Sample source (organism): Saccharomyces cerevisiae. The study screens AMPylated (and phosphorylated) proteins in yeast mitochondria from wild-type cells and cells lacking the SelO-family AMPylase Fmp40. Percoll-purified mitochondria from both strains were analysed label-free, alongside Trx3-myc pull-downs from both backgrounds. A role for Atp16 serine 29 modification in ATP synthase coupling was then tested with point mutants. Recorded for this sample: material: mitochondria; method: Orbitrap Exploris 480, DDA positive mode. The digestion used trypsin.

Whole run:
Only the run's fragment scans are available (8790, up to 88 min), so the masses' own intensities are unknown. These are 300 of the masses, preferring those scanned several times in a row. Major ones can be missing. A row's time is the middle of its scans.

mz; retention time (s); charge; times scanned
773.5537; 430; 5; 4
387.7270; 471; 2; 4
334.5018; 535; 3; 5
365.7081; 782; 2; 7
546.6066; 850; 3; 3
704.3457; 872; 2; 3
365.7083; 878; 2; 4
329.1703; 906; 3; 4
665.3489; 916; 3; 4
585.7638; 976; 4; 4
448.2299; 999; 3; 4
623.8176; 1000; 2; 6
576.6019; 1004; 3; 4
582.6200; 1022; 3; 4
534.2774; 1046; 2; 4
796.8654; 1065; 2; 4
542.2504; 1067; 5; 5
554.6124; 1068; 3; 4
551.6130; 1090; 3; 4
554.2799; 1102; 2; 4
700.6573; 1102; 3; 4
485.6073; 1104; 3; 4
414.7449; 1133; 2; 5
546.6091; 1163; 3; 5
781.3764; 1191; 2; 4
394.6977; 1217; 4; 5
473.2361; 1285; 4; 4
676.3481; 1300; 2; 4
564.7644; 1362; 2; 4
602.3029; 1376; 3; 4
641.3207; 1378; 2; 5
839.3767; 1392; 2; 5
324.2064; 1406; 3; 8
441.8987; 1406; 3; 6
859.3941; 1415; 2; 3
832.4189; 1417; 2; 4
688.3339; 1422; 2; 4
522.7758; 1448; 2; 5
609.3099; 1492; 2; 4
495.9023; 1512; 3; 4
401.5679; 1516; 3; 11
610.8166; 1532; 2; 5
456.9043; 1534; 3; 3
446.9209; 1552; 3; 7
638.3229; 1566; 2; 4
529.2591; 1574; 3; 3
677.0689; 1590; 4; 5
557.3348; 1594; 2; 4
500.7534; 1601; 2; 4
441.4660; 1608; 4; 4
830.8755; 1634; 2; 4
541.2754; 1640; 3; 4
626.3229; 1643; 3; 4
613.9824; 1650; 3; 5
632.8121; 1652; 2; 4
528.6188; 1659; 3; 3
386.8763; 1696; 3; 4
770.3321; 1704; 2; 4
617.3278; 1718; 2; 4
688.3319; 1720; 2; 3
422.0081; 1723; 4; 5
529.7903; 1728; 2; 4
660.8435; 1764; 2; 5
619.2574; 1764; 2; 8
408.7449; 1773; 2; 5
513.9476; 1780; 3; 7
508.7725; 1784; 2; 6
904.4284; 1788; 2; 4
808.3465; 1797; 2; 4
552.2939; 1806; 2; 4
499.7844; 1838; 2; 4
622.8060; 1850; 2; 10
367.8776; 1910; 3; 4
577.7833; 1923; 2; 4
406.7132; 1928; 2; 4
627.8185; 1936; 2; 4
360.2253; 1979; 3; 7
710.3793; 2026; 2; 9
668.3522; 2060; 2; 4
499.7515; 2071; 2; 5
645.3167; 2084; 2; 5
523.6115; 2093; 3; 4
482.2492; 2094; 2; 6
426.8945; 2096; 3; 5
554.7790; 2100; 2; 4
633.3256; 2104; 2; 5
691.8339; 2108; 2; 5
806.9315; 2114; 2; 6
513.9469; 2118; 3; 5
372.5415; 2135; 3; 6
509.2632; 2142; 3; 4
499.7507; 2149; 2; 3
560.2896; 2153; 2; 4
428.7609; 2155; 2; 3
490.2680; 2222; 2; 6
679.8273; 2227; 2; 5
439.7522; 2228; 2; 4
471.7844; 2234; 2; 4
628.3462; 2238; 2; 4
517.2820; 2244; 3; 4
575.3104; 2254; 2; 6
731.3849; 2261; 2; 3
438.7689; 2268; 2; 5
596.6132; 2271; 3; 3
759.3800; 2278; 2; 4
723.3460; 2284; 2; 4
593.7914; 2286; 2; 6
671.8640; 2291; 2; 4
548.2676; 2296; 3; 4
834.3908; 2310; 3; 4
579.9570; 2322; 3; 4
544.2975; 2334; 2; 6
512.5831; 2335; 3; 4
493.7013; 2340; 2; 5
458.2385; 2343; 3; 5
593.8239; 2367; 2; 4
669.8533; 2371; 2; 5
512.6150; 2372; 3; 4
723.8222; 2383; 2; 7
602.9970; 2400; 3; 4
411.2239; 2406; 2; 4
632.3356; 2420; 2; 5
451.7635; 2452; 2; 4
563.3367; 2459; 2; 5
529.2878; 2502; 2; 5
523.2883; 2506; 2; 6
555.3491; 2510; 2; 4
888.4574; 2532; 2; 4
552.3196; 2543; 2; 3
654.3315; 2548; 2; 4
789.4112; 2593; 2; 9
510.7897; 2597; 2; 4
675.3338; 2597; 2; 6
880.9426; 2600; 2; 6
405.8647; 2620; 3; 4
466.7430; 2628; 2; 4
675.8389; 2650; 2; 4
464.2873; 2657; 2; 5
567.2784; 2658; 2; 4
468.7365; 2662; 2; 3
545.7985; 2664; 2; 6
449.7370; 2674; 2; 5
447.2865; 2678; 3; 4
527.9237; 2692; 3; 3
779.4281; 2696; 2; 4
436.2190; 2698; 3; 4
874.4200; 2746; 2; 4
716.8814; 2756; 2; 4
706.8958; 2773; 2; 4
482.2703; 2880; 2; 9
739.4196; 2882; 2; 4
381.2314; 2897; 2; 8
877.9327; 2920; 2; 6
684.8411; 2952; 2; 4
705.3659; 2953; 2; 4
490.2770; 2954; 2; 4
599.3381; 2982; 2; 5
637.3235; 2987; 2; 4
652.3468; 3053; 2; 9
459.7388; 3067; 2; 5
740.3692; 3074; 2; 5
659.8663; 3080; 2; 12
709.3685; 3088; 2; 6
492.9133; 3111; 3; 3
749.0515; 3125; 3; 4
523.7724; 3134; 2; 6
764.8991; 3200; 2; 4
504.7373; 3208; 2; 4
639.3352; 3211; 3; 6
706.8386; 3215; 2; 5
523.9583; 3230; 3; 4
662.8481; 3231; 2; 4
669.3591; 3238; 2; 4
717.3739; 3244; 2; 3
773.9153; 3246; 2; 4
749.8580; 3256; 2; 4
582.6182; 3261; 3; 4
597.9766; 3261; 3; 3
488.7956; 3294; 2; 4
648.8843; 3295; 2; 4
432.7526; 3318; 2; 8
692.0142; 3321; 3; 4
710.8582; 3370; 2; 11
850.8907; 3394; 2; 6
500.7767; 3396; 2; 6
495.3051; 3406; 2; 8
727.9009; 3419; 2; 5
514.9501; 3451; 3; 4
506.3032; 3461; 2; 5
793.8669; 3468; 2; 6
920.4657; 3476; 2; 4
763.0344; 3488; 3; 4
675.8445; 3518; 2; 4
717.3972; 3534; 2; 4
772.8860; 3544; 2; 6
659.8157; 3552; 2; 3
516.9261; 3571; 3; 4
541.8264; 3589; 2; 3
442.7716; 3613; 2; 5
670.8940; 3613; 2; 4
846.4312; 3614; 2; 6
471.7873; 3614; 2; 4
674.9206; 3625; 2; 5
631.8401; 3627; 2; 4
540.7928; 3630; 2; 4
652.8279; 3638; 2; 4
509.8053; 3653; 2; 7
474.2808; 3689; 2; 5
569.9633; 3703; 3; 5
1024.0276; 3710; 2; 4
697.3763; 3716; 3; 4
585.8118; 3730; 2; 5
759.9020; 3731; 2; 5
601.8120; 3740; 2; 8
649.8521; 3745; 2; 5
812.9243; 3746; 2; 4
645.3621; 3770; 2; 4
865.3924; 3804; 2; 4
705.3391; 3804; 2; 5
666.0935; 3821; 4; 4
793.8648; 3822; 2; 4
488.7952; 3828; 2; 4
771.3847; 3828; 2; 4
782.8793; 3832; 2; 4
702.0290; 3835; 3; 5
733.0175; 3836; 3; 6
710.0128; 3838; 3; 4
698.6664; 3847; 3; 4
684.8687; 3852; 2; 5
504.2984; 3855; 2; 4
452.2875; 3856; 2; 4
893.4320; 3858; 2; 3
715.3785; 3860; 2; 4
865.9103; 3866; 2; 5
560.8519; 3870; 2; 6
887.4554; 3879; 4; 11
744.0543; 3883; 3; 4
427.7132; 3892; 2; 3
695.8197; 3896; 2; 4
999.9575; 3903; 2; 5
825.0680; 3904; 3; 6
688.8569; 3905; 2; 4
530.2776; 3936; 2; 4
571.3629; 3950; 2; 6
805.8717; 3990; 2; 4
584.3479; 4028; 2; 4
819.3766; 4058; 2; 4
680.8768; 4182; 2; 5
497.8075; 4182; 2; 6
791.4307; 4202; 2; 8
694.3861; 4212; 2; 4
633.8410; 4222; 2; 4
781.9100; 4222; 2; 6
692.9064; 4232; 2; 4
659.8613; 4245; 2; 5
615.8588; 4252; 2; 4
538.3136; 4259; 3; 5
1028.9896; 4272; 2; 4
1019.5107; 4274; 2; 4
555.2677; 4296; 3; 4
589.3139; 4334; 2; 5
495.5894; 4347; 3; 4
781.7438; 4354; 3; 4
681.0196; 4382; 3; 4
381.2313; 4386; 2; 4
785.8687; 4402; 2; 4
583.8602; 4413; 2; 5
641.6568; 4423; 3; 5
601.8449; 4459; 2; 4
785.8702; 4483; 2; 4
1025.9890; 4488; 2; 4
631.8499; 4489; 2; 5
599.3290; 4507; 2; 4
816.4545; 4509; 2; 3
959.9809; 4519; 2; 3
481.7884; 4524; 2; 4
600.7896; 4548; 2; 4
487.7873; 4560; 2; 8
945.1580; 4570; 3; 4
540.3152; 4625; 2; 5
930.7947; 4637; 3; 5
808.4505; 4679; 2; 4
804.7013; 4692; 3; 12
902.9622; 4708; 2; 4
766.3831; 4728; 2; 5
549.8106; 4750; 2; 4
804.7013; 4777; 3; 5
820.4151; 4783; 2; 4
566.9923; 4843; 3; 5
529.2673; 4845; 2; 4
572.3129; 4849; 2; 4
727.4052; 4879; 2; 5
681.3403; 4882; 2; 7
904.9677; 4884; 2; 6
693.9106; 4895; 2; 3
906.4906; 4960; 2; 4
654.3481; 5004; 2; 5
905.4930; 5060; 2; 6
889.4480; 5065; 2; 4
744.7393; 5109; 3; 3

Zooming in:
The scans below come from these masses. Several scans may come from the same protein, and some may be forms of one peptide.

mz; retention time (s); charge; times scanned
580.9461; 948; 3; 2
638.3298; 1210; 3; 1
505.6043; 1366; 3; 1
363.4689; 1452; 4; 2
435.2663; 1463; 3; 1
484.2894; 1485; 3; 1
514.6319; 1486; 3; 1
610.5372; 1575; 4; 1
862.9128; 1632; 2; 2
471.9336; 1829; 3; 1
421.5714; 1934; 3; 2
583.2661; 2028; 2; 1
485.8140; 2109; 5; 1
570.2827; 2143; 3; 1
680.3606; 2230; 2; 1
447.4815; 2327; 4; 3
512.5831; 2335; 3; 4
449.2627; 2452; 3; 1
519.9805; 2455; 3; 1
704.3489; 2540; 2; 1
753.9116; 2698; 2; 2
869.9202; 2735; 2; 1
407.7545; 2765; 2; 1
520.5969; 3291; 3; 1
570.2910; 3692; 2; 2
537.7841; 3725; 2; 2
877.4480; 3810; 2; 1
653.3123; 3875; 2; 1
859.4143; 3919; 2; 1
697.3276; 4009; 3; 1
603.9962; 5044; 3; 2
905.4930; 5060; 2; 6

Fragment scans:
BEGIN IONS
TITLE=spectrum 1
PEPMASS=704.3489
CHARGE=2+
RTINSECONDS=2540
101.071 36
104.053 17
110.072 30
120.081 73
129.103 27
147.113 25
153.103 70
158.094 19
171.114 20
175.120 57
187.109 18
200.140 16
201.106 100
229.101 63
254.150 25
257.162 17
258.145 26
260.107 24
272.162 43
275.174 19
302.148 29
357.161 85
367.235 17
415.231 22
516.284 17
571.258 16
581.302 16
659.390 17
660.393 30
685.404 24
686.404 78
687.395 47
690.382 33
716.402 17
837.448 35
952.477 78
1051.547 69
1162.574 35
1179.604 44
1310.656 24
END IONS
Interpretation: PMQVDFSNTLQK
Assignment confidence: secure
Lower-ranked matches: none close
Assigned peaks: y1 at 147.113; y2 at 275.174; y6 at 690.382; y7 at 837.448; y8 at 952.477; y9 at 1051.547; y10 at 1179.604; y11 at 1310.656; b2 at 229.101; b3 at 357.161; b5 at 571.258; y1-H2O at 129.103; y2-H2O at 257.162; y2-NH3 at 258.145; y10-NH3 at 1162.574; y10-H2O^2 at 581.302; a2 at 201.106; internal MQ at 260.107; immonium Q at 101.071; immonium M at 104.053; immonium F at 120.081

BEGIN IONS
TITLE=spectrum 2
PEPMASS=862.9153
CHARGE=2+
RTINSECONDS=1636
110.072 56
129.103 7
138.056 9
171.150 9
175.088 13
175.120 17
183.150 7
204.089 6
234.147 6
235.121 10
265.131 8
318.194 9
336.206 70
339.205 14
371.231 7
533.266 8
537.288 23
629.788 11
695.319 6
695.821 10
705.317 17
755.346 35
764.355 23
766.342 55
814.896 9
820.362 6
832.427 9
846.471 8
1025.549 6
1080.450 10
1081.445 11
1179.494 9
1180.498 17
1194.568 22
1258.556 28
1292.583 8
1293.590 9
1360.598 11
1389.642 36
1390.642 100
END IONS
Interpretation: VVHPIVEMDGDEQTR
Assignment confidence: probable
Lower-ranked matches: none close
Assigned peaks: y1 at 175.120; y4 at 533.266; y6 at 705.317; y10 at 1179.494; y11 at 1292.583; y12 at 1389.642; y12^2 at 695.319; b3 at 336.206; y13-NH3^2 at 755.346; b3-H2O at 318.194; a2 at 171.150; immonium H at 110.072; y12^2 isotope at 695.821; y11 isotope at 1293.590

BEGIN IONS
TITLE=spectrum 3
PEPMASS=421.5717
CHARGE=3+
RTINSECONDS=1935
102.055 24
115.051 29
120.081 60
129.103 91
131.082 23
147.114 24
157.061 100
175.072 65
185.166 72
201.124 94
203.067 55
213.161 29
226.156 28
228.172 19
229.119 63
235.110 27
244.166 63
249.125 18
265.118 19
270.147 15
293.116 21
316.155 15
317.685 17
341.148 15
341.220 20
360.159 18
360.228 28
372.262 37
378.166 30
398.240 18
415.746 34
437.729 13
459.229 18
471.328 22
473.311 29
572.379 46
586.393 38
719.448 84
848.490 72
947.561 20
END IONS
Interpretation: SDIVEFTVKPK
Assignment confidence: secure
Lower-ranked matches: none close
Assigned peaks: y1 at 147.114; y2 at 244.166; y3 at 372.262; y4 at 471.328; y5 at 572.379; y6 at 719.448; y6^2 at 360.228; y7 at 848.490; y8 at 947.561; b2 at 203.067; b3 at 316.155; y1-H2O at 129.103; y2-H2O at 226.156; y7-H2O^2 at 415.746; a2 at 175.072; internal IV-CO at 185.166; internal TV at 201.124; internal IV at 213.161; internal VK at 228.172; internal DI at 229.119; internal FT at 249.125; internal EFT-H2O at 360.159; internal EFT at 378.166; immonium E at 102.055; immonium F at 120.081

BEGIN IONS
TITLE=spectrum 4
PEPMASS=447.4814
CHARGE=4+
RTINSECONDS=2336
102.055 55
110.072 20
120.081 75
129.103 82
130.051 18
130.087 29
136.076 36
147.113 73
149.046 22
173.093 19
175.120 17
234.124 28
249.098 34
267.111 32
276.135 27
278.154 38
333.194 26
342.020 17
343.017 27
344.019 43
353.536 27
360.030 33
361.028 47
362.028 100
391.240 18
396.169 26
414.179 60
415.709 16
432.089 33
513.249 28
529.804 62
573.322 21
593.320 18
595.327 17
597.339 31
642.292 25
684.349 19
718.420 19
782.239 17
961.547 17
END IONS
Interpretation: EHFVESPDKVDLIMK
Assignment confidence: secure
Lower-ranked matches: none close
Assigned peaks: y1 at 147.113; y2 at 278.154; y3 at 391.240; y6 at 718.420; y8 at 961.547; y9^2 at 529.804; y9^3 at 353.536; y10^2 at 573.322; b2 at 267.111; b3 at 414.179; b4 at 513.249; b5 at 642.292; y1-H2O at 129.103; y1-NH3 at 130.087; b2-H2O at 249.098; b3-H2O at 396.169; a1 at 102.055; immonium H at 110.072; immonium F at 120.081

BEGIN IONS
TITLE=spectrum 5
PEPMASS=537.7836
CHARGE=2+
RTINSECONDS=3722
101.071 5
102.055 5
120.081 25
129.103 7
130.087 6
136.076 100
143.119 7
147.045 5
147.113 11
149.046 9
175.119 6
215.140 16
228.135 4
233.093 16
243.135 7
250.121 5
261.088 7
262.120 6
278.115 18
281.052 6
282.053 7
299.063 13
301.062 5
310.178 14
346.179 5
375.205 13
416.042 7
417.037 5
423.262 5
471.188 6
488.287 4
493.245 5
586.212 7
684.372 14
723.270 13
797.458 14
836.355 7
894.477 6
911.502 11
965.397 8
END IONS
Interpretation: YNLFNLYK
Assignment confidence: secure
Lower-ranked matches: none close
Assigned peaks: y1 at 147.113; y2 at 310.178; y3 at 423.262; y5 at 684.372; y6 at 797.458; y7 at 911.502; b2 at 278.115; y1-H2O at 129.103; y1-NH3 at 130.087; y7-NH3 at 894.477; b2-NH3 at 261.088; a2 at 250.121; internal NL at 228.135; internal FN at 262.120; internal NLF at 375.205; internal LFNL at 488.287; immonium F at 120.081; immonium Y at 136.076
Another precursor seems to contribute: LEAGFQELHDC(mmts)FR, charge 3, m/z 537.57; its peaks: y1 at 175.119; b2 at 243.135; y3 at 471.188; y4 at 586.212; y5 at 723.270; y6 at 836.355; y7 at 965.397

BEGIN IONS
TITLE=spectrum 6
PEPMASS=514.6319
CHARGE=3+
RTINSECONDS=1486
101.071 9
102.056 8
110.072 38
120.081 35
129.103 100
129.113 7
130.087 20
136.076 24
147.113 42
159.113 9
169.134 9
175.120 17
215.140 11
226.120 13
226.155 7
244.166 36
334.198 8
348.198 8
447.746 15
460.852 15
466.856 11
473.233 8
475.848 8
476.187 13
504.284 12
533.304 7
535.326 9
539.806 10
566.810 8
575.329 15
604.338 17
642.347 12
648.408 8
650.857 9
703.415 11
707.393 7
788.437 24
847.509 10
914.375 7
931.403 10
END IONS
Interpretation: KIQTSHAQIAAFVK
Assignment confidence: secure
Lower-ranked matches: none close
Assigned peaks: y1 at 147.113; y5 at 535.326; y6 at 648.408; y8 at 847.509; y12^2 at 650.857; y13^2 at 707.393; b6^2 at 348.198; b8^2 at 447.746; b9^2 at 504.284; b10^2 at 539.806; b11^2 at 575.329; y1-H2O at 129.103; y1-NH3 at 130.087; y12-NH3^2 at 642.347; b11-NH3^2 at 566.810; immonium Q at 101.071; immonium H at 110.072; immonium F at 120.081

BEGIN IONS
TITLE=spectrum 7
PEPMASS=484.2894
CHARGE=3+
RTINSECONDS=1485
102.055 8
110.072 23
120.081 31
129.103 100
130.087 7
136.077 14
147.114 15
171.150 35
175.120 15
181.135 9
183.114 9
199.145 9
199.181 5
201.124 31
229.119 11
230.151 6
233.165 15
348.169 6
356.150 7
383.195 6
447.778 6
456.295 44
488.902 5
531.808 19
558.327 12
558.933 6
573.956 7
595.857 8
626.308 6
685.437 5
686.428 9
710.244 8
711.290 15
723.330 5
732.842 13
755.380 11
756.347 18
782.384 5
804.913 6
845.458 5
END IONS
Interpretation: FLKPLNHLQAAAK
Assignment confidence: probable
Lower-ranked matches: none close
Assigned peaks: y1 at 147.114; y10^2 at 531.808; y11^2 at 595.857; y1-H2O at 129.103; y1-NH3 at 130.087; y2-NH3 at 201.124; a2 at 233.165; immonium H at 110.072; immonium F at 120.081

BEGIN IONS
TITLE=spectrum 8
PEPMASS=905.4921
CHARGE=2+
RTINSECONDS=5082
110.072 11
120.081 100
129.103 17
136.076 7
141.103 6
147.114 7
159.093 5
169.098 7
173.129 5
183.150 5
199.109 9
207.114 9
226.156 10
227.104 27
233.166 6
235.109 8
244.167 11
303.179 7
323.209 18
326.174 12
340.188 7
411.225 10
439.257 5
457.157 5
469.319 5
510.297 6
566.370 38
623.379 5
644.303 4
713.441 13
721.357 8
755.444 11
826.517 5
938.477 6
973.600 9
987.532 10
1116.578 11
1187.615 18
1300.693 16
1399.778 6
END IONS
Interpretation: APIEVLAETMPILEQR
Assignment confidence: secure
Lower-ranked matches: none close
Assigned peaks: y2 at 303.179; y6 at 755.444; y8 at 987.532; y9 at 1116.578; y10 at 1187.615; y11 at 1300.693; y12 at 1399.778; b2 at 169.098; b4 at 411.225; b5 at 510.297; b6 at 623.379; a2 at 141.103; internal PIE at 340.188; internal PIEV at 439.257

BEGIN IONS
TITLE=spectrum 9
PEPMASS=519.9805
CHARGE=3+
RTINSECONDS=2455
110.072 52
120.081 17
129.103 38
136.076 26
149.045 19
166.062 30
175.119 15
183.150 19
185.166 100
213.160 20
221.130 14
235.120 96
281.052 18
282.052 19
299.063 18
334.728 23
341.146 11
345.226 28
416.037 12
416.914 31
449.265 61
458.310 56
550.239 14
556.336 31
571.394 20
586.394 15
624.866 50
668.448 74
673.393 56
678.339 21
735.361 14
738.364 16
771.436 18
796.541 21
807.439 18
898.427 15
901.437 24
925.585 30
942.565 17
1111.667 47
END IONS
Interpretation: LVPHWEKPIIIGR
Assignment confidence: secure
Lower-ranked matches: none close
Assigned peaks: y1 at 175.119; y3 at 345.226; y4 at 458.310; y5 at 571.394; y6 at 668.448; y6^2 at 334.728; y7 at 796.541; y8 at 925.585; y9 at 1111.667; y9^2 at 556.336; y10^2 at 624.866; y10^3 at 416.914; y11^2 at 673.393; y11^3 at 449.265; b2 at 213.160; a2 at 185.166; internal PH at 235.120; internal PHWE at 550.239; internal PHWEK at 678.339; immonium H at 110.072

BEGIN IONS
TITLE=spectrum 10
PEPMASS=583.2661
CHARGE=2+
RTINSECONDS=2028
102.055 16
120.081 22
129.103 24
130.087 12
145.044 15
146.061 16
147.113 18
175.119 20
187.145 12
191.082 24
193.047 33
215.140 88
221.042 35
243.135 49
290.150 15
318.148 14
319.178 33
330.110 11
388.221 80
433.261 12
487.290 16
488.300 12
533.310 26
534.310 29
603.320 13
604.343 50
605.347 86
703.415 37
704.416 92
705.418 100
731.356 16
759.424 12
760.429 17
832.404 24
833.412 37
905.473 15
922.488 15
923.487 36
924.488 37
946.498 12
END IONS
Interpretation: C(mmts)ALTEDVPSGK
Assignment confidence: secure
Lower-ranked matches: none close
Assigned peaks: y1 at 147.113; y4 at 388.221; y5 at 487.290; y7 at 731.356; y8 at 832.404; b2 at 221.042; y1-H2O at 129.103; y1-NH3 at 130.087; a2 at 193.047; immonium E at 102.055

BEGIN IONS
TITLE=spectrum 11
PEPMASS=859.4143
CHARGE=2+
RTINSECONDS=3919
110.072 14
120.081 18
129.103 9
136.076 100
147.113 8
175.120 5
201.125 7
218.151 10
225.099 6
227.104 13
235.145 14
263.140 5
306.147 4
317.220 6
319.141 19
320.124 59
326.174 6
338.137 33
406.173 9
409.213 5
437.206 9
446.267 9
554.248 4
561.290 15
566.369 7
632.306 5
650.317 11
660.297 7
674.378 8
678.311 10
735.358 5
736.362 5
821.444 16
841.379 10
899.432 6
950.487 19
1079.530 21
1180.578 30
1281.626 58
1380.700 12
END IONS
Interpretation: SSYVTTEEFIDEVAK
Assignment confidence: secure
Lower-ranked matches: none close
Assigned peaks: y1 at 147.113; y2 at 218.151; y3 at 317.220; y4 at 446.267; y5 at 561.290; y6 at 674.378; y7 at 821.444; y8 at 950.487; y9 at 1079.530; y10 at 1180.578; y11 at 1281.626; y12 at 1380.700; b3 at 338.137; b4 at 437.206; y1-H2O at 129.103; y2-NH3 at 201.125; y11-H2O^2 at 632.306; b3-H2O at 320.124; a4 at 409.213; internal YV-CO at 235.145; internal YV at 263.140; immonium F at 120.081; immonium Y at 136.076

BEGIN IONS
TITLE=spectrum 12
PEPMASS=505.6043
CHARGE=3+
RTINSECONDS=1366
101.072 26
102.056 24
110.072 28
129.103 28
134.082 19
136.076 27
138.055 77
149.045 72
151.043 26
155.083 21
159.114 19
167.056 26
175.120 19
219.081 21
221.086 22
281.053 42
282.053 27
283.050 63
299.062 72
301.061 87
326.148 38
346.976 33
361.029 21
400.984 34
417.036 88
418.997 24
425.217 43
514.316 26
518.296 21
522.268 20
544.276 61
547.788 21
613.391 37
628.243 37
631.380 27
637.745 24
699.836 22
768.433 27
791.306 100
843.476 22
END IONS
Interpretation: LRPFVTEQPQGDK
Assignment confidence: probable
Lower-ranked matches: none close
Assigned peaks: y5 at 544.276; b4 at 514.316; b5 at 613.391; b7 at 843.476; y1-H2O at 129.103; b3-H2O^2 at 175.120; immonium Q at 101.072; immonium E at 102.056
Another precursor seems to contribute: STHVPVGDDQSQHLELTR, charge 4, m/z 505.50; its peaks: b3 at 326.148; b4 at 425.217; y4 at 518.296; b5 at 522.268; y5 at 631.380; y6 at 768.433

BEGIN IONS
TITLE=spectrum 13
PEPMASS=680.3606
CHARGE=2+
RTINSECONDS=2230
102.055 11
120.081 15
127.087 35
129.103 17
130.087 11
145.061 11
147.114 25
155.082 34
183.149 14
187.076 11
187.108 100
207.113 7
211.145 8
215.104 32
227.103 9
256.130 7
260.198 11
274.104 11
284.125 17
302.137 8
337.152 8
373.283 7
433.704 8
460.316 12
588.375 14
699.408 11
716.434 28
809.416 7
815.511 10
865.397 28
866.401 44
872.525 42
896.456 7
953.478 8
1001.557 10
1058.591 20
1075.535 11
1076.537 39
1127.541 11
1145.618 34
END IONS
Interpretation: DVSGEGVQQSLLK
Assignment confidence: secure
Lower-ranked matches: none close
Assigned peaks: y1 at 147.114; y2 at 260.198; y3 at 373.283; y4 at 460.316; y5 at 588.375; y6 at 716.434; y8 at 872.525; y10 at 1058.591; y11 at 1145.618; b2 at 215.104; b3 at 302.137; y1-H2O at 129.103; y1-NH3 at 130.087; y6-NH3 at 699.408; b3-H2O at 284.125; a2 at 187.108; internal SG at 145.061; internal SGE at 274.104; immonium E at 102.055

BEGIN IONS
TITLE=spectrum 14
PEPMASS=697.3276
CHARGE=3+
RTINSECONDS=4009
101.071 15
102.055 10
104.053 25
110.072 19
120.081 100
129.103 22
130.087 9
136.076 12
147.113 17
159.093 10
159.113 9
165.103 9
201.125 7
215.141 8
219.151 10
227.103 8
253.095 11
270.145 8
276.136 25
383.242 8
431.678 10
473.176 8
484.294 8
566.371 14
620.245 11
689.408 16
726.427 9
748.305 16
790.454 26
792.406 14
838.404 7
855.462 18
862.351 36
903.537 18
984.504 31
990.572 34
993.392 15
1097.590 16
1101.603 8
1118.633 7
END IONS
Interpretation: DHGYFQNMLEEELTHVK
Assignment confidence: secure
Lower-ranked matches: none close
Assigned peaks: y1 at 147.113; y3 at 383.242; y4 at 484.294; y6 at 726.427; y7 at 855.462; y8 at 984.504; y9 at 1097.590; b2 at 253.095; b4 at 473.176; b5 at 620.245; b6 at 748.305; b7 at 862.351; b7^2 at 431.678; b8 at 993.392; y1-H2O at 129.103; y1-NH3 at 130.087; internal LT at 215.141; internal FQ at 276.136; immonium Q at 101.071; immonium E at 102.055; immonium M at 104.053; immonium H at 110.072; immonium F at 120.081; immonium Y at 136.076

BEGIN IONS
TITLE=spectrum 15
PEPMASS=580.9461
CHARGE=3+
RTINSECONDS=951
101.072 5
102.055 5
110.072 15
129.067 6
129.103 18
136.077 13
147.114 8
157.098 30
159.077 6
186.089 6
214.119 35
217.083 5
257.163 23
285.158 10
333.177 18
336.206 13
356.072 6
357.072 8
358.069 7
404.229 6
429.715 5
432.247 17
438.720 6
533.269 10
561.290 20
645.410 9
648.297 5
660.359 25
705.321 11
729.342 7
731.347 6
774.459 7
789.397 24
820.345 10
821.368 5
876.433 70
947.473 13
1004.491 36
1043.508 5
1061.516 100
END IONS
Against scan 2, this peptide measures about 16.00 Da heavier. Recurring here: that scan's b3, y4 and y6.
Interpretation: VVHPIVEM(ox)DGDEQTR
Assignment confidence: probable
Lower-ranked matches: none close
Assigned peaks: y3 at 404.229; y4 at 533.269; y5 at 648.297; y6 at 705.321; y7 at 820.345; y14^2 at 821.368; b3 at 336.206; b6 at 645.410; b7 at 774.459; immonium Q at 101.072; immonium E at 102.055; immonium H at 110.072

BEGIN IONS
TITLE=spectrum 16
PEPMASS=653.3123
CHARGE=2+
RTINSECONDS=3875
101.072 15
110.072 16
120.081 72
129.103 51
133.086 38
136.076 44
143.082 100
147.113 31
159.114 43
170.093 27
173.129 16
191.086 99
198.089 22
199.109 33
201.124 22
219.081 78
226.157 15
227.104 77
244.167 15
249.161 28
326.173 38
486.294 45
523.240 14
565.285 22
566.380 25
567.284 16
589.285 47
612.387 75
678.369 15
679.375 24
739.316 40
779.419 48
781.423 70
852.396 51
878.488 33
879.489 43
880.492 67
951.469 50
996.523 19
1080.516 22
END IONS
Interpretation: GAPEVISEIC(mmts)NK
Assignment confidence: secure
Lower-ranked matches: none close
Assigned peaks: y1 at 147.113; y4 at 523.240; y6 at 739.316; y7 at 852.396; y8 at 951.469; y9 at 1080.516; y10^2 at 589.285; y1-H2O at 129.103; a2 at 101.072

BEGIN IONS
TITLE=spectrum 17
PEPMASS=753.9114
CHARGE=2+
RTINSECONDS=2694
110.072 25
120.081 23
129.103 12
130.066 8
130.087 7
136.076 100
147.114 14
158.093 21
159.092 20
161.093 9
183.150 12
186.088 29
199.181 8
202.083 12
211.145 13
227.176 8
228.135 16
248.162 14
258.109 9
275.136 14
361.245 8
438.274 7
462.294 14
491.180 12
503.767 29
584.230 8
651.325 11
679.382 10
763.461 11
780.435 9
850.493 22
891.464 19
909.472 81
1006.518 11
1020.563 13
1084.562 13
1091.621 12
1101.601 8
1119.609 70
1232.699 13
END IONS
Interpretation: IIVHTDTEPLINAA
Assignment confidence: secure
Lower-ranked matches: none close
Assigned peaks: y2 at 161.093; y3 at 275.136; b2 at 227.176; b6 at 679.382; b7 at 780.435; b8 at 909.472; b9 at 1006.518; b9^2 at 503.767; b10 at 1119.609; b11 at 1232.699; y3-NH3 at 258.109; b8-H2O at 891.464; b10-H2O at 1101.601; a2 at 199.181; a10 at 1091.621; internal NA-CO at 158.093; internal PL-CO at 183.150; internal NA at 186.088; internal PL at 211.145; internal IN at 228.135; internal PLIN at 438.274; immonium H at 110.072

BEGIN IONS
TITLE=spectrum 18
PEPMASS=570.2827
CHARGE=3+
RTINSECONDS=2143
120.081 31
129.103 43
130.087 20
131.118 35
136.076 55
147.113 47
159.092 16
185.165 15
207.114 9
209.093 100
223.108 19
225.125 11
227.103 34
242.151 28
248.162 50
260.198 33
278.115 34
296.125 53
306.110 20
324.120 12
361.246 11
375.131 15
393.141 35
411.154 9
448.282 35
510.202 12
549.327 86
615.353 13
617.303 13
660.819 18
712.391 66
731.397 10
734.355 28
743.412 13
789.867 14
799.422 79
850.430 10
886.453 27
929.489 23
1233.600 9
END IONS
Interpretation: LQFSSDDGKENIDLK
Assignment confidence: probable
Lower-ranked matches: none close
Assigned peaks: y1 at 147.113; y2 at 260.198; y6 at 731.397; y11 at 1233.600; y11^2 at 617.303; y12^2 at 660.819; y13^2 at 734.355; b2 at 242.151; y1-H2O at 129.103; y1-NH3 at 130.087; y14-NH3^2 at 789.867; b2-NH3 at 225.125; immonium F at 120.081

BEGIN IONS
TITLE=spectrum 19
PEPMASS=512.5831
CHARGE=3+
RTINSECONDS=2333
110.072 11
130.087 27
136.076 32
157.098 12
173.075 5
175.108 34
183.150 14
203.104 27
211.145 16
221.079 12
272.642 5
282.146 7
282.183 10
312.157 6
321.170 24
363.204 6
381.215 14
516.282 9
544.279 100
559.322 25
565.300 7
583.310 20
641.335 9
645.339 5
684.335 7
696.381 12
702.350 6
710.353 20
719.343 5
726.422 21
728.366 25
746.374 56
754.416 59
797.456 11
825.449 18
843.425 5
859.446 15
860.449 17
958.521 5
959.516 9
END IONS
Interpretation: VC(mmts)DTLVYHPSVTR
Assignment confidence: probable
Lower-ranked matches: none close
Assigned peaks: y5 at 559.322; y6 at 696.381; y7 at 859.446; y8 at 958.521; a2 at 221.079; immonium H at 110.072; immonium Y at 136.076; y7 isotope at 860.449

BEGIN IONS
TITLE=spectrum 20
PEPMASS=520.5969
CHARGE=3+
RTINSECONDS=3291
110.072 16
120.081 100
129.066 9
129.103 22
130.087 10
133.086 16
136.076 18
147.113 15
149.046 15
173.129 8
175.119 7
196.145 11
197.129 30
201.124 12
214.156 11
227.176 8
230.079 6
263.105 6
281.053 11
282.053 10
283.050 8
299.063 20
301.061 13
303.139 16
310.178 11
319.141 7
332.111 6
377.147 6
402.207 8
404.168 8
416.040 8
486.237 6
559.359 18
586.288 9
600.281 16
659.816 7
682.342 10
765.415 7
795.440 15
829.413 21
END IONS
Interpretation: QIFDNLFDKEYK
Assignment confidence: secure
Lower-ranked matches: none close
Assigned peaks: y1 at 147.113; y2 at 310.178; y5 at 682.342; y6 at 829.413; y9^2 at 586.288; y10^2 at 659.816; y1-H2O at 129.103; y1-NH3 at 130.087; b4-H2O at 486.237; b5-H2O at 600.281; a2 at 214.156; internal DN at 230.079; internal FD at 263.105; internal FDN at 377.147; immonium F at 120.081; immonium Y at 136.076

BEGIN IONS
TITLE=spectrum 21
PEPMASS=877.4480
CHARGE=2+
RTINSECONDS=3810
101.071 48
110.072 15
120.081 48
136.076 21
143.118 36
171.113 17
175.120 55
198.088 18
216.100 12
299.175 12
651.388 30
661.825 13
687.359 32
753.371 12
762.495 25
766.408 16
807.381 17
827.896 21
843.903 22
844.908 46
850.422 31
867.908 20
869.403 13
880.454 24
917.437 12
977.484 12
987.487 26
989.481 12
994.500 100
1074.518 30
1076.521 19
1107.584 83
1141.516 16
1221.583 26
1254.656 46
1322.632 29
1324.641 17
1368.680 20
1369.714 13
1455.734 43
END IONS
Interpretation: GLQSNFINNDYSLLR
Assignment confidence: secure
Lower-ranked matches: none close
Assigned peaks: y1 at 175.120; y5 at 651.388; y6 at 766.408; y7 at 880.454; y8 at 994.500; y9 at 1107.584; y10 at 1254.656; y11 at 1368.680; y12 at 1455.734; b2 at 171.113; b3 at 299.175; y8-NH3 at 977.484; a2 at 143.118; internal QS-H2O at 198.088; internal QS at 216.100; immonium Q at 101.071; immonium F at 120.081; immonium Y at 136.076

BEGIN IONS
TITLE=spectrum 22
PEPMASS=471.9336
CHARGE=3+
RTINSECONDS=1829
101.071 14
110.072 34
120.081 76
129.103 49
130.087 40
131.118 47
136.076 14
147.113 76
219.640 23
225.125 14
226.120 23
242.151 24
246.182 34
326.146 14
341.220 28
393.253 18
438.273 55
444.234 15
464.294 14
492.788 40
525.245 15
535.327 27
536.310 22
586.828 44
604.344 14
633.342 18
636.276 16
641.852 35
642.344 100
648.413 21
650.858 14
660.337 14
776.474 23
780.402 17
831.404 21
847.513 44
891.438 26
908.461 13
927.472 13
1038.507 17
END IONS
Against scan 6, the neutral mass is about 128.09 Da lighter. Recurring here: that scan's y1, y5, y6, y8 and y12^2.
Interpretation: IQTSHAQIAAFVK
Assignment confidence: secure
Lower-ranked matches: none close
Assigned peaks: y1 at 147.113; y2 at 246.182; y3 at 393.253; y4 at 464.294; y5 at 535.327; y6 at 648.413; y7 at 776.474; y8 at 847.513; y9^2 at 492.788; y10^2 at 536.310; y11^2 at 586.828; y12^2 at 650.858; b2 at 242.151; y1-H2O at 129.103; y1-NH3 at 130.087; y12-H2O^2 at 641.852; y12-NH3^2 at 642.344; b2-NH3 at 225.125; internal TSH at 326.146; immonium Q at 101.071; immonium H at 110.072; immonium F at 120.081

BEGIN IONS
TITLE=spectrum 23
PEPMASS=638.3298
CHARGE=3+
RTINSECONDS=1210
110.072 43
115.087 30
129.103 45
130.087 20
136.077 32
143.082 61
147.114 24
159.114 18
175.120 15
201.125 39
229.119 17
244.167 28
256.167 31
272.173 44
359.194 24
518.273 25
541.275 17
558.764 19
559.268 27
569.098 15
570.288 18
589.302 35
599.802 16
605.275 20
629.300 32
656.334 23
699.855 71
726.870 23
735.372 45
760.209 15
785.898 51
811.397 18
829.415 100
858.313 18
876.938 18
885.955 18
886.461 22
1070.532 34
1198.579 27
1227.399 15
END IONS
Interpretation: AALSTASIQTNERPNPDK
Assignment confidence: secure
Lower-ranked matches: none close
Assigned peaks: y1 at 147.114; y3 at 359.194; y5 at 570.288; y9 at 1070.532; y10 at 1198.579; y10^2 at 599.802; y11^2 at 656.334; y12^2 at 699.855; y13^2 at 735.372; y14^2 at 785.898; y15^2 at 829.415; y16^2 at 885.955; b2 at 143.082; b3 at 256.167; y1-H2O at 129.103; y1-NH3 at 130.087; y13-NH3^2 at 726.870; y16-H2O^2 at 876.938; a2 at 115.087; internal LS at 201.125; y16^2 isotope at 886.461

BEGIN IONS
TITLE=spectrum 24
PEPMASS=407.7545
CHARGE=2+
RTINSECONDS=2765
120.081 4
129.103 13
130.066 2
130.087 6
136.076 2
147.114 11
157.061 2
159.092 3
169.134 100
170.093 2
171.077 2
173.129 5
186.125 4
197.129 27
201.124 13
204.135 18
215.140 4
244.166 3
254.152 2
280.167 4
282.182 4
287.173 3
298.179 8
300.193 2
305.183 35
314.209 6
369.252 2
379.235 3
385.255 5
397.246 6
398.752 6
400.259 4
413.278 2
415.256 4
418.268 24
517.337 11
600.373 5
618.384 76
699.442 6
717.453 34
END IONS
Interpretation: PVTVLTGK
Assignment confidence: secure
Lower-ranked matches: none close
Assigned peaks: y1 at 147.114; y2 at 204.135; y3 at 305.183; y4 at 418.268; y5 at 517.337; y6 at 618.384; y7 at 717.453; b2 at 197.129; b3 at 298.179; b4 at 397.246; y1-H2O at 129.103; y1-NH3 at 130.087; y2-H2O at 186.125; y3-H2O at 287.173; y4-H2O at 400.259; y4-NH3^2 at 201.124; y6-H2O at 600.373; y7-H2O at 699.442; b3-H2O at 280.167; b4-H2O at 379.235; a2 at 169.134; a4 at 369.252; prec-H2O^2 at 398.752; internal LT at 215.140; internal VTV-H2O at 282.182; internal VTV at 300.193; internal TVL at 314.209; internal VTVL at 413.278; internal TVLT at 415.256

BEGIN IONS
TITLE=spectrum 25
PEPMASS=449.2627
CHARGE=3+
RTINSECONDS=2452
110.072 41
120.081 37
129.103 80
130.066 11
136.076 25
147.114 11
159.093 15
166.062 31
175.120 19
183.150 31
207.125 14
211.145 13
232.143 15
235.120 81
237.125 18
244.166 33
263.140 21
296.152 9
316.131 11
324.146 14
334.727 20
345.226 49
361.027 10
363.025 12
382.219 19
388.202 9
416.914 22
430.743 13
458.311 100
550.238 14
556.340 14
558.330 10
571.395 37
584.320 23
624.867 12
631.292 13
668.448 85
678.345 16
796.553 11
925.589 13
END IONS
Compared with scan 9, this peptide measures about 212.15 Da lighter. The peaks in common include that scan's y5, y6, y6^2, y7, y8, y9^2, y10^2 and y10^3.
Interpretation: PHWEKPIIIGR
Assignment confidence: secure
Lower-ranked matches: none close
Assigned peaks: y1 at 175.120; y2 at 232.143; y3 at 345.226; y4 at 458.311; y5 at 571.395; y6 at 668.448; y6^2 at 334.727; y7 at 796.553; y8 at 925.589; y9^2 at 556.340; y10^2 at 624.867; y10^3 at 416.914; b2 at 235.120; b4 at 550.238; b5 at 678.345; b6^2 at 388.202; a2 at 207.125; internal PI-CO at 183.150; internal PI at 211.145; internal HW-CO at 296.152; internal WE at 316.131; internal HW at 324.146; immonium H at 110.072; immonium W at 159.093

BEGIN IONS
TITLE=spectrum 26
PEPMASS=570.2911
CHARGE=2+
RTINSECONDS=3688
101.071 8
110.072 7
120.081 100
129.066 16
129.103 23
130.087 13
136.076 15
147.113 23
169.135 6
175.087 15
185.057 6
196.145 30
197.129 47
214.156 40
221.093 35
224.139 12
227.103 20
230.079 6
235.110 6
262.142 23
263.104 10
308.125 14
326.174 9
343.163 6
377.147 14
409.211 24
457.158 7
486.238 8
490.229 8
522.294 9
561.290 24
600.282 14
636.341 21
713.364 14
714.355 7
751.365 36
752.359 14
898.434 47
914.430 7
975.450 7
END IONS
Compared with scan 20, this peptide measures about 420.20 Da lighter. Recurring here: that scan's y1. Moved by the same mass: scan 20's y5 to 262.142 (y2 here), y6 to 409.211 (y3 here).
Interpretation: QIFDNLFDK
Assignment confidence: secure
Lower-ranked matches: none close
Assigned peaks: y1 at 147.113; y2 at 262.142; y3 at 409.211; y4 at 522.294; y5 at 636.341; y6 at 751.365; y7 at 898.434; y1-H2O at 129.103; y1-NH3 at 130.087; b2-H2O at 224.139; b4-H2O at 486.238; b5-H2O at 600.282; b6-H2O at 713.364; b6-NH3 at 714.355; a1 at 101.071; a2 at 214.156; prec-H2O^2 at 561.290; internal DN at 230.079; internal FD-CO at 235.110; internal FD at 263.104; internal DNL at 343.163; internal FDN at 377.147; internal IFDN at 490.229; immonium F at 120.081

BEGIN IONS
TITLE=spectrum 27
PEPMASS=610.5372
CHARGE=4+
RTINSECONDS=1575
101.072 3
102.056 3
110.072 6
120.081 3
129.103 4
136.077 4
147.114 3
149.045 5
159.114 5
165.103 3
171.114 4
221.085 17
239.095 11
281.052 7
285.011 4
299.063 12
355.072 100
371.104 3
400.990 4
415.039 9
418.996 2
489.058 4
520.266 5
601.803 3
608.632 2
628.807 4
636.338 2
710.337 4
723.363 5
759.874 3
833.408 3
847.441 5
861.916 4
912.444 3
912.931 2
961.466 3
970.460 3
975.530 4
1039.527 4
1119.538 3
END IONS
Interpretation: LGENSDTGFVYHSATHSSSSLSR
Assignment confidence: secure
Lower-ranked matches: none close
Assigned peaks: y6 at 636.338; y7 at 723.363; y9 at 961.466; y11 at 1119.538; y12^2 at 628.807; y13^2 at 710.337; y14^2 at 759.874; y15^2 at 833.408; y16^2 at 861.916; y17^2 at 912.444; y17^3 at 608.632; b2 at 171.114; immonium E at 102.056; immonium H at 110.072; immonium F at 120.081; immonium Y at 136.077

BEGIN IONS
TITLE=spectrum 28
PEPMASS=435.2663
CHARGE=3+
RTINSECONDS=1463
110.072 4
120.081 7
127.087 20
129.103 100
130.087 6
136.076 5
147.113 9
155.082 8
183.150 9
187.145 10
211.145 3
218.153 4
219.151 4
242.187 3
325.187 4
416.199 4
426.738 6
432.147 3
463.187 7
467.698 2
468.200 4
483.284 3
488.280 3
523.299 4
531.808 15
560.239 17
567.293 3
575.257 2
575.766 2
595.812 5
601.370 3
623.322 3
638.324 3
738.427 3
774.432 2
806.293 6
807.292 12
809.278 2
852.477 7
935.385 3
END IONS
Interpretation: LKPLNHLQAAAK
Assignment confidence: secure
Lower-ranked matches: none close
Assigned peaks: y1 at 147.113; y2 at 218.153; y5 at 488.280; y6 at 601.370; y7 at 738.427; y8 at 852.477; y8^2 at 426.738; y9^2 at 483.284; y10^2 at 531.808; b2 at 242.187; y1-H2O at 129.103; y1-NH3 at 130.087; y10-NH3^2 at 523.299; internal PLN at 325.187; immonium H at 110.072

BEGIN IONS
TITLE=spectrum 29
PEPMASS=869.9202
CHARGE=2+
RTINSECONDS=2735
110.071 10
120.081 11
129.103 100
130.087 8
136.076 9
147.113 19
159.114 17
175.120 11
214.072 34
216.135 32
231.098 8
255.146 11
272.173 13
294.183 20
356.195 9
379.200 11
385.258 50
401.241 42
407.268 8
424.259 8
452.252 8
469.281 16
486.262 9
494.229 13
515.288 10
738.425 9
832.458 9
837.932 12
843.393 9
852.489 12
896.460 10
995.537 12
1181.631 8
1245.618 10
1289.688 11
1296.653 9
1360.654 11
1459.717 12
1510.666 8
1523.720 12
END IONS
Interpretation: SKYDSYVM(ox)ENVLFK
Assignment confidence: secure
Lower-ranked matches: none close
Assigned peaks: y1 at 147.113; y2 at 294.183; y3 at 407.268; y7 at 896.460; y8 at 995.537; y10 at 1245.618; y11 at 1360.654; y12 at 1523.720; b2 at 216.135; b3 at 379.200; b4 at 494.229; b7 at 843.393; y1-H2O at 129.103; y1-NH3 at 130.087; y7-CH4SO at 832.458; y10-CH4SO at 1181.631; y11-CH4SO at 1296.653; y12-CH4SO at 1459.717; prec-CH4SO^2 at 837.932; immonium F at 120.081; immonium Y at 136.076

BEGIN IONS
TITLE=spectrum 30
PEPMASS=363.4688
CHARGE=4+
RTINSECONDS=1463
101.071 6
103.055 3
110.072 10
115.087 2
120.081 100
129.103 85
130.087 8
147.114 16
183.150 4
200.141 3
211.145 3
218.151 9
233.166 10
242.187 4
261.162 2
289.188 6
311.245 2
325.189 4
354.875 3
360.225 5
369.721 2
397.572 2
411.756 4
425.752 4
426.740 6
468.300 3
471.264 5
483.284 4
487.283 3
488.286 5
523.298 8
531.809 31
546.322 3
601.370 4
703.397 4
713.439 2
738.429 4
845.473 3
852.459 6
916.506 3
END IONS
Compared with scan 28, this peptide measures about 147.07 Da heavier. Recurring here: scan 28's y1, y2, y5, y6, y7, y8^2, y9^2 and y10^2.
Interpretation: FLKPLNHLQAAAK
Assignment confidence: secure
Lower-ranked matches: none close
Assigned peaks: y1 at 147.114; y2 at 218.151; y3 at 289.188; y4 at 360.225; y5 at 488.286; y6 at 601.370; y7 at 738.429; y7^2 at 369.721; y8^2 at 426.740; y9^2 at 483.284; y10^2 at 531.809; y10^3 at 354.875; y11^3 at 397.572; b2 at 261.162; b6 at 713.439; b7^2 at 425.752; b9^2 at 546.322; y1-H2O at 129.103; y1-NH3 at 130.087; y2-H2O at 200.141; y5-NH3 at 471.264; y10-NH3^2 at 523.298; b4-H2O at 468.300; a2 at 233.166; internal PL-CO at 183.150; internal PL at 211.145; internal LK at 242.187; internal PLN at 325.189; internal PLNHLQ at 703.397; immonium Q at 101.071; immonium H at 110.072; immonium F at 120.081

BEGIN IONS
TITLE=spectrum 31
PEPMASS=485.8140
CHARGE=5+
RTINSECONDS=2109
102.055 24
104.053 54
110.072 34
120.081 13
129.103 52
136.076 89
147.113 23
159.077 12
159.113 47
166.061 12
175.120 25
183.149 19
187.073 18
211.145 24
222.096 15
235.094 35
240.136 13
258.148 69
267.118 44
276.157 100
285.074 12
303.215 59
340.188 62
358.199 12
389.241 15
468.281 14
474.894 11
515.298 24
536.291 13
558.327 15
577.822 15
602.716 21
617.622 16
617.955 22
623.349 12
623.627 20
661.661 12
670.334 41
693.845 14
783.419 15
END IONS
Interpretation: MYC(mmts)IEDTHLTQNYHDPDKR
Assignment confidence: probable
Lower-ranked matches: none close
Assigned peaks: y1 at 175.120; y2 at 303.215; y4 at 515.298; y4^2 at 258.148; y11^2 at 693.845; y15^3 at 623.627; a2 at 267.118; immonium E at 102.055; immonium M at 104.053; immonium H at 110.072; immonium Y at 136.076

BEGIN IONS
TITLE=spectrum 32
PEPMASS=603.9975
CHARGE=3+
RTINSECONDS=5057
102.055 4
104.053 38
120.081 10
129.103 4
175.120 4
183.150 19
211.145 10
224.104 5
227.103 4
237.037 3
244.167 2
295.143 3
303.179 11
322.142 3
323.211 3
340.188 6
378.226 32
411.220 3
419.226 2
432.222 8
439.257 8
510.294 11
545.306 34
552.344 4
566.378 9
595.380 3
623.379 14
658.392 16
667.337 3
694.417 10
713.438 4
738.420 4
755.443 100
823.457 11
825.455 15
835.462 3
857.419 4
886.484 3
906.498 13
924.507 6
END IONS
Same neutral mass as scan 8, in a different charge state and at about the same time. Shared peaks include scan 8's b5, b6, y2 and y6.
Interpretation: APIEVLAETMPILEQR
Assignment confidence: secure
Lower-ranked matches: none close
Assigned peaks: y1 at 175.120; y2 at 303.179; y3 at 432.222; y4 at 545.306; y5 at 658.392; y6 at 755.443; y6^2 at 378.226; y7 at 886.484; b5 at 510.294; b6 at 623.379; b7 at 694.417; b8 at 823.457; b9 at 924.507; y6-NH3 at 738.420; b9-H2O at 906.498; a6 at 595.380; internal PI-CO at 183.150; internal PI at 211.145; internal PIE at 340.188; internal PIEV at 439.257; internal PIEVL at 552.344; immonium E at 102.055; immonium M at 104.053

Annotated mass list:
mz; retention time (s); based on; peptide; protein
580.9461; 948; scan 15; VVHPIVEM(ox)DGDEQTR; IDP3
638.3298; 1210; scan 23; AALSTASIQTNERPNPDK; PDH1
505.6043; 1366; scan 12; LRPFVTEQPQGDK; ATG40
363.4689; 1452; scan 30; FLKPLNHLQAAAK; PEX11
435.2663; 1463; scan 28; LKPLNHLQAAAK; PEX11
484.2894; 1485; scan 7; FLKPLNHLQAAAK; PEX11
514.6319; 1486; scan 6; KIQTSHAQIAAFVK; PEX11
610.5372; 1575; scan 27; LGENSDTGFVYHSATHSSSSLSR; YPK9
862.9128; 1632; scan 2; VVHPIVEMDGDEQTR; IDP3
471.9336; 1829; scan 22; IQTSHAQIAAFVK; PEX11
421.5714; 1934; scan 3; SDIVEFTVKPK; YHB1
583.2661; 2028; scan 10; C(mmts)ALTEDVPSGK; MSY1
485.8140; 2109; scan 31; MYC(mmts)IEDTHLTQNYHDPDKR; PDH1
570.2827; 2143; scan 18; LQFSSDDGKENIDLK; IDP3
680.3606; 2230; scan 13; DVSGEGVQQSLLK; MCX1
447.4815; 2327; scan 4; EHFVESPDKVDLIMK; PDH1
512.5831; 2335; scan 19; VC(mmts)DTLVYHPSVTR; PEX11
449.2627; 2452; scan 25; PHWEKPIIIGR; IDP3
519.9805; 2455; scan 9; LVPHWEKPIIIGR; IDP3
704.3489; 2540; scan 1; PMQVDFSNTLQK; LEU9
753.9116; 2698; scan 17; IIVHTDTEPLINAA; YHB1
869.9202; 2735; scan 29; SKYDSYVM(ox)ENVLFK; PDH1
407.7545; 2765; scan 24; PVTVLTGK; PEX11
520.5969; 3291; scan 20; QIFDNLFDKEYK; IDP3
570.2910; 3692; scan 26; QIFDNLFDK; IDP3
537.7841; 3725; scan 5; YNLFNLYK; NAM9
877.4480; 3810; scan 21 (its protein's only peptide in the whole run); GLQSNFINNDYSLLR; EAT1 (rests on one peptide)
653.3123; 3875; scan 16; GAPEVISEIC(mmts)NK; YPK9
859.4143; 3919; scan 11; SSYVTTEEFIDEVAK; IDP3
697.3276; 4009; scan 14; DHGYFQNMLEEELTHVK; MRM2
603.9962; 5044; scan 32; APIEVLAETMPILEQR; CYB2
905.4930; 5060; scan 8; APIEVLAETMPILEQR; CYB2

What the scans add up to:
- Scans 2, 9, 11, 15, 18, 20, 25 and 26: 7 peptides of Isocitrate dehydrogenase [NADP] (IDP3, P53982). These scans cover residues 6-20, 120-132, 154-168, 225-236 and 387-401 of its 420 residues.
- Scans 3 and 17: 2 peptides of Flavohemoprotein (YHB1, P39676). These scans cover residues 162-172 and 334-347 of its 399 residues.
- Scans 4, 23, 29 and 31: 4 peptides of Probable 2-methylcitrate dehydratase (PDH1, Q12428). These scans cover residues 22-39, 302-315, 414-432 and 480-494 of its 516 residues.
- Scans 6, 7, 19, 22, 24, 28 and 30: 6 peptides of Peroxisomal membrane protein PMP27 (PEX11, Q12462). These scans cover residues 2-14, 64-76, 118-125 and 149-162 of its 236 residues.
- Scans 16 and 27: 2 peptides of Vacuolar cation-transporting ATPase YPK9 (YPK9, Q12697). These scans cover residues 199-221 and 959-970 of its 1472 residues.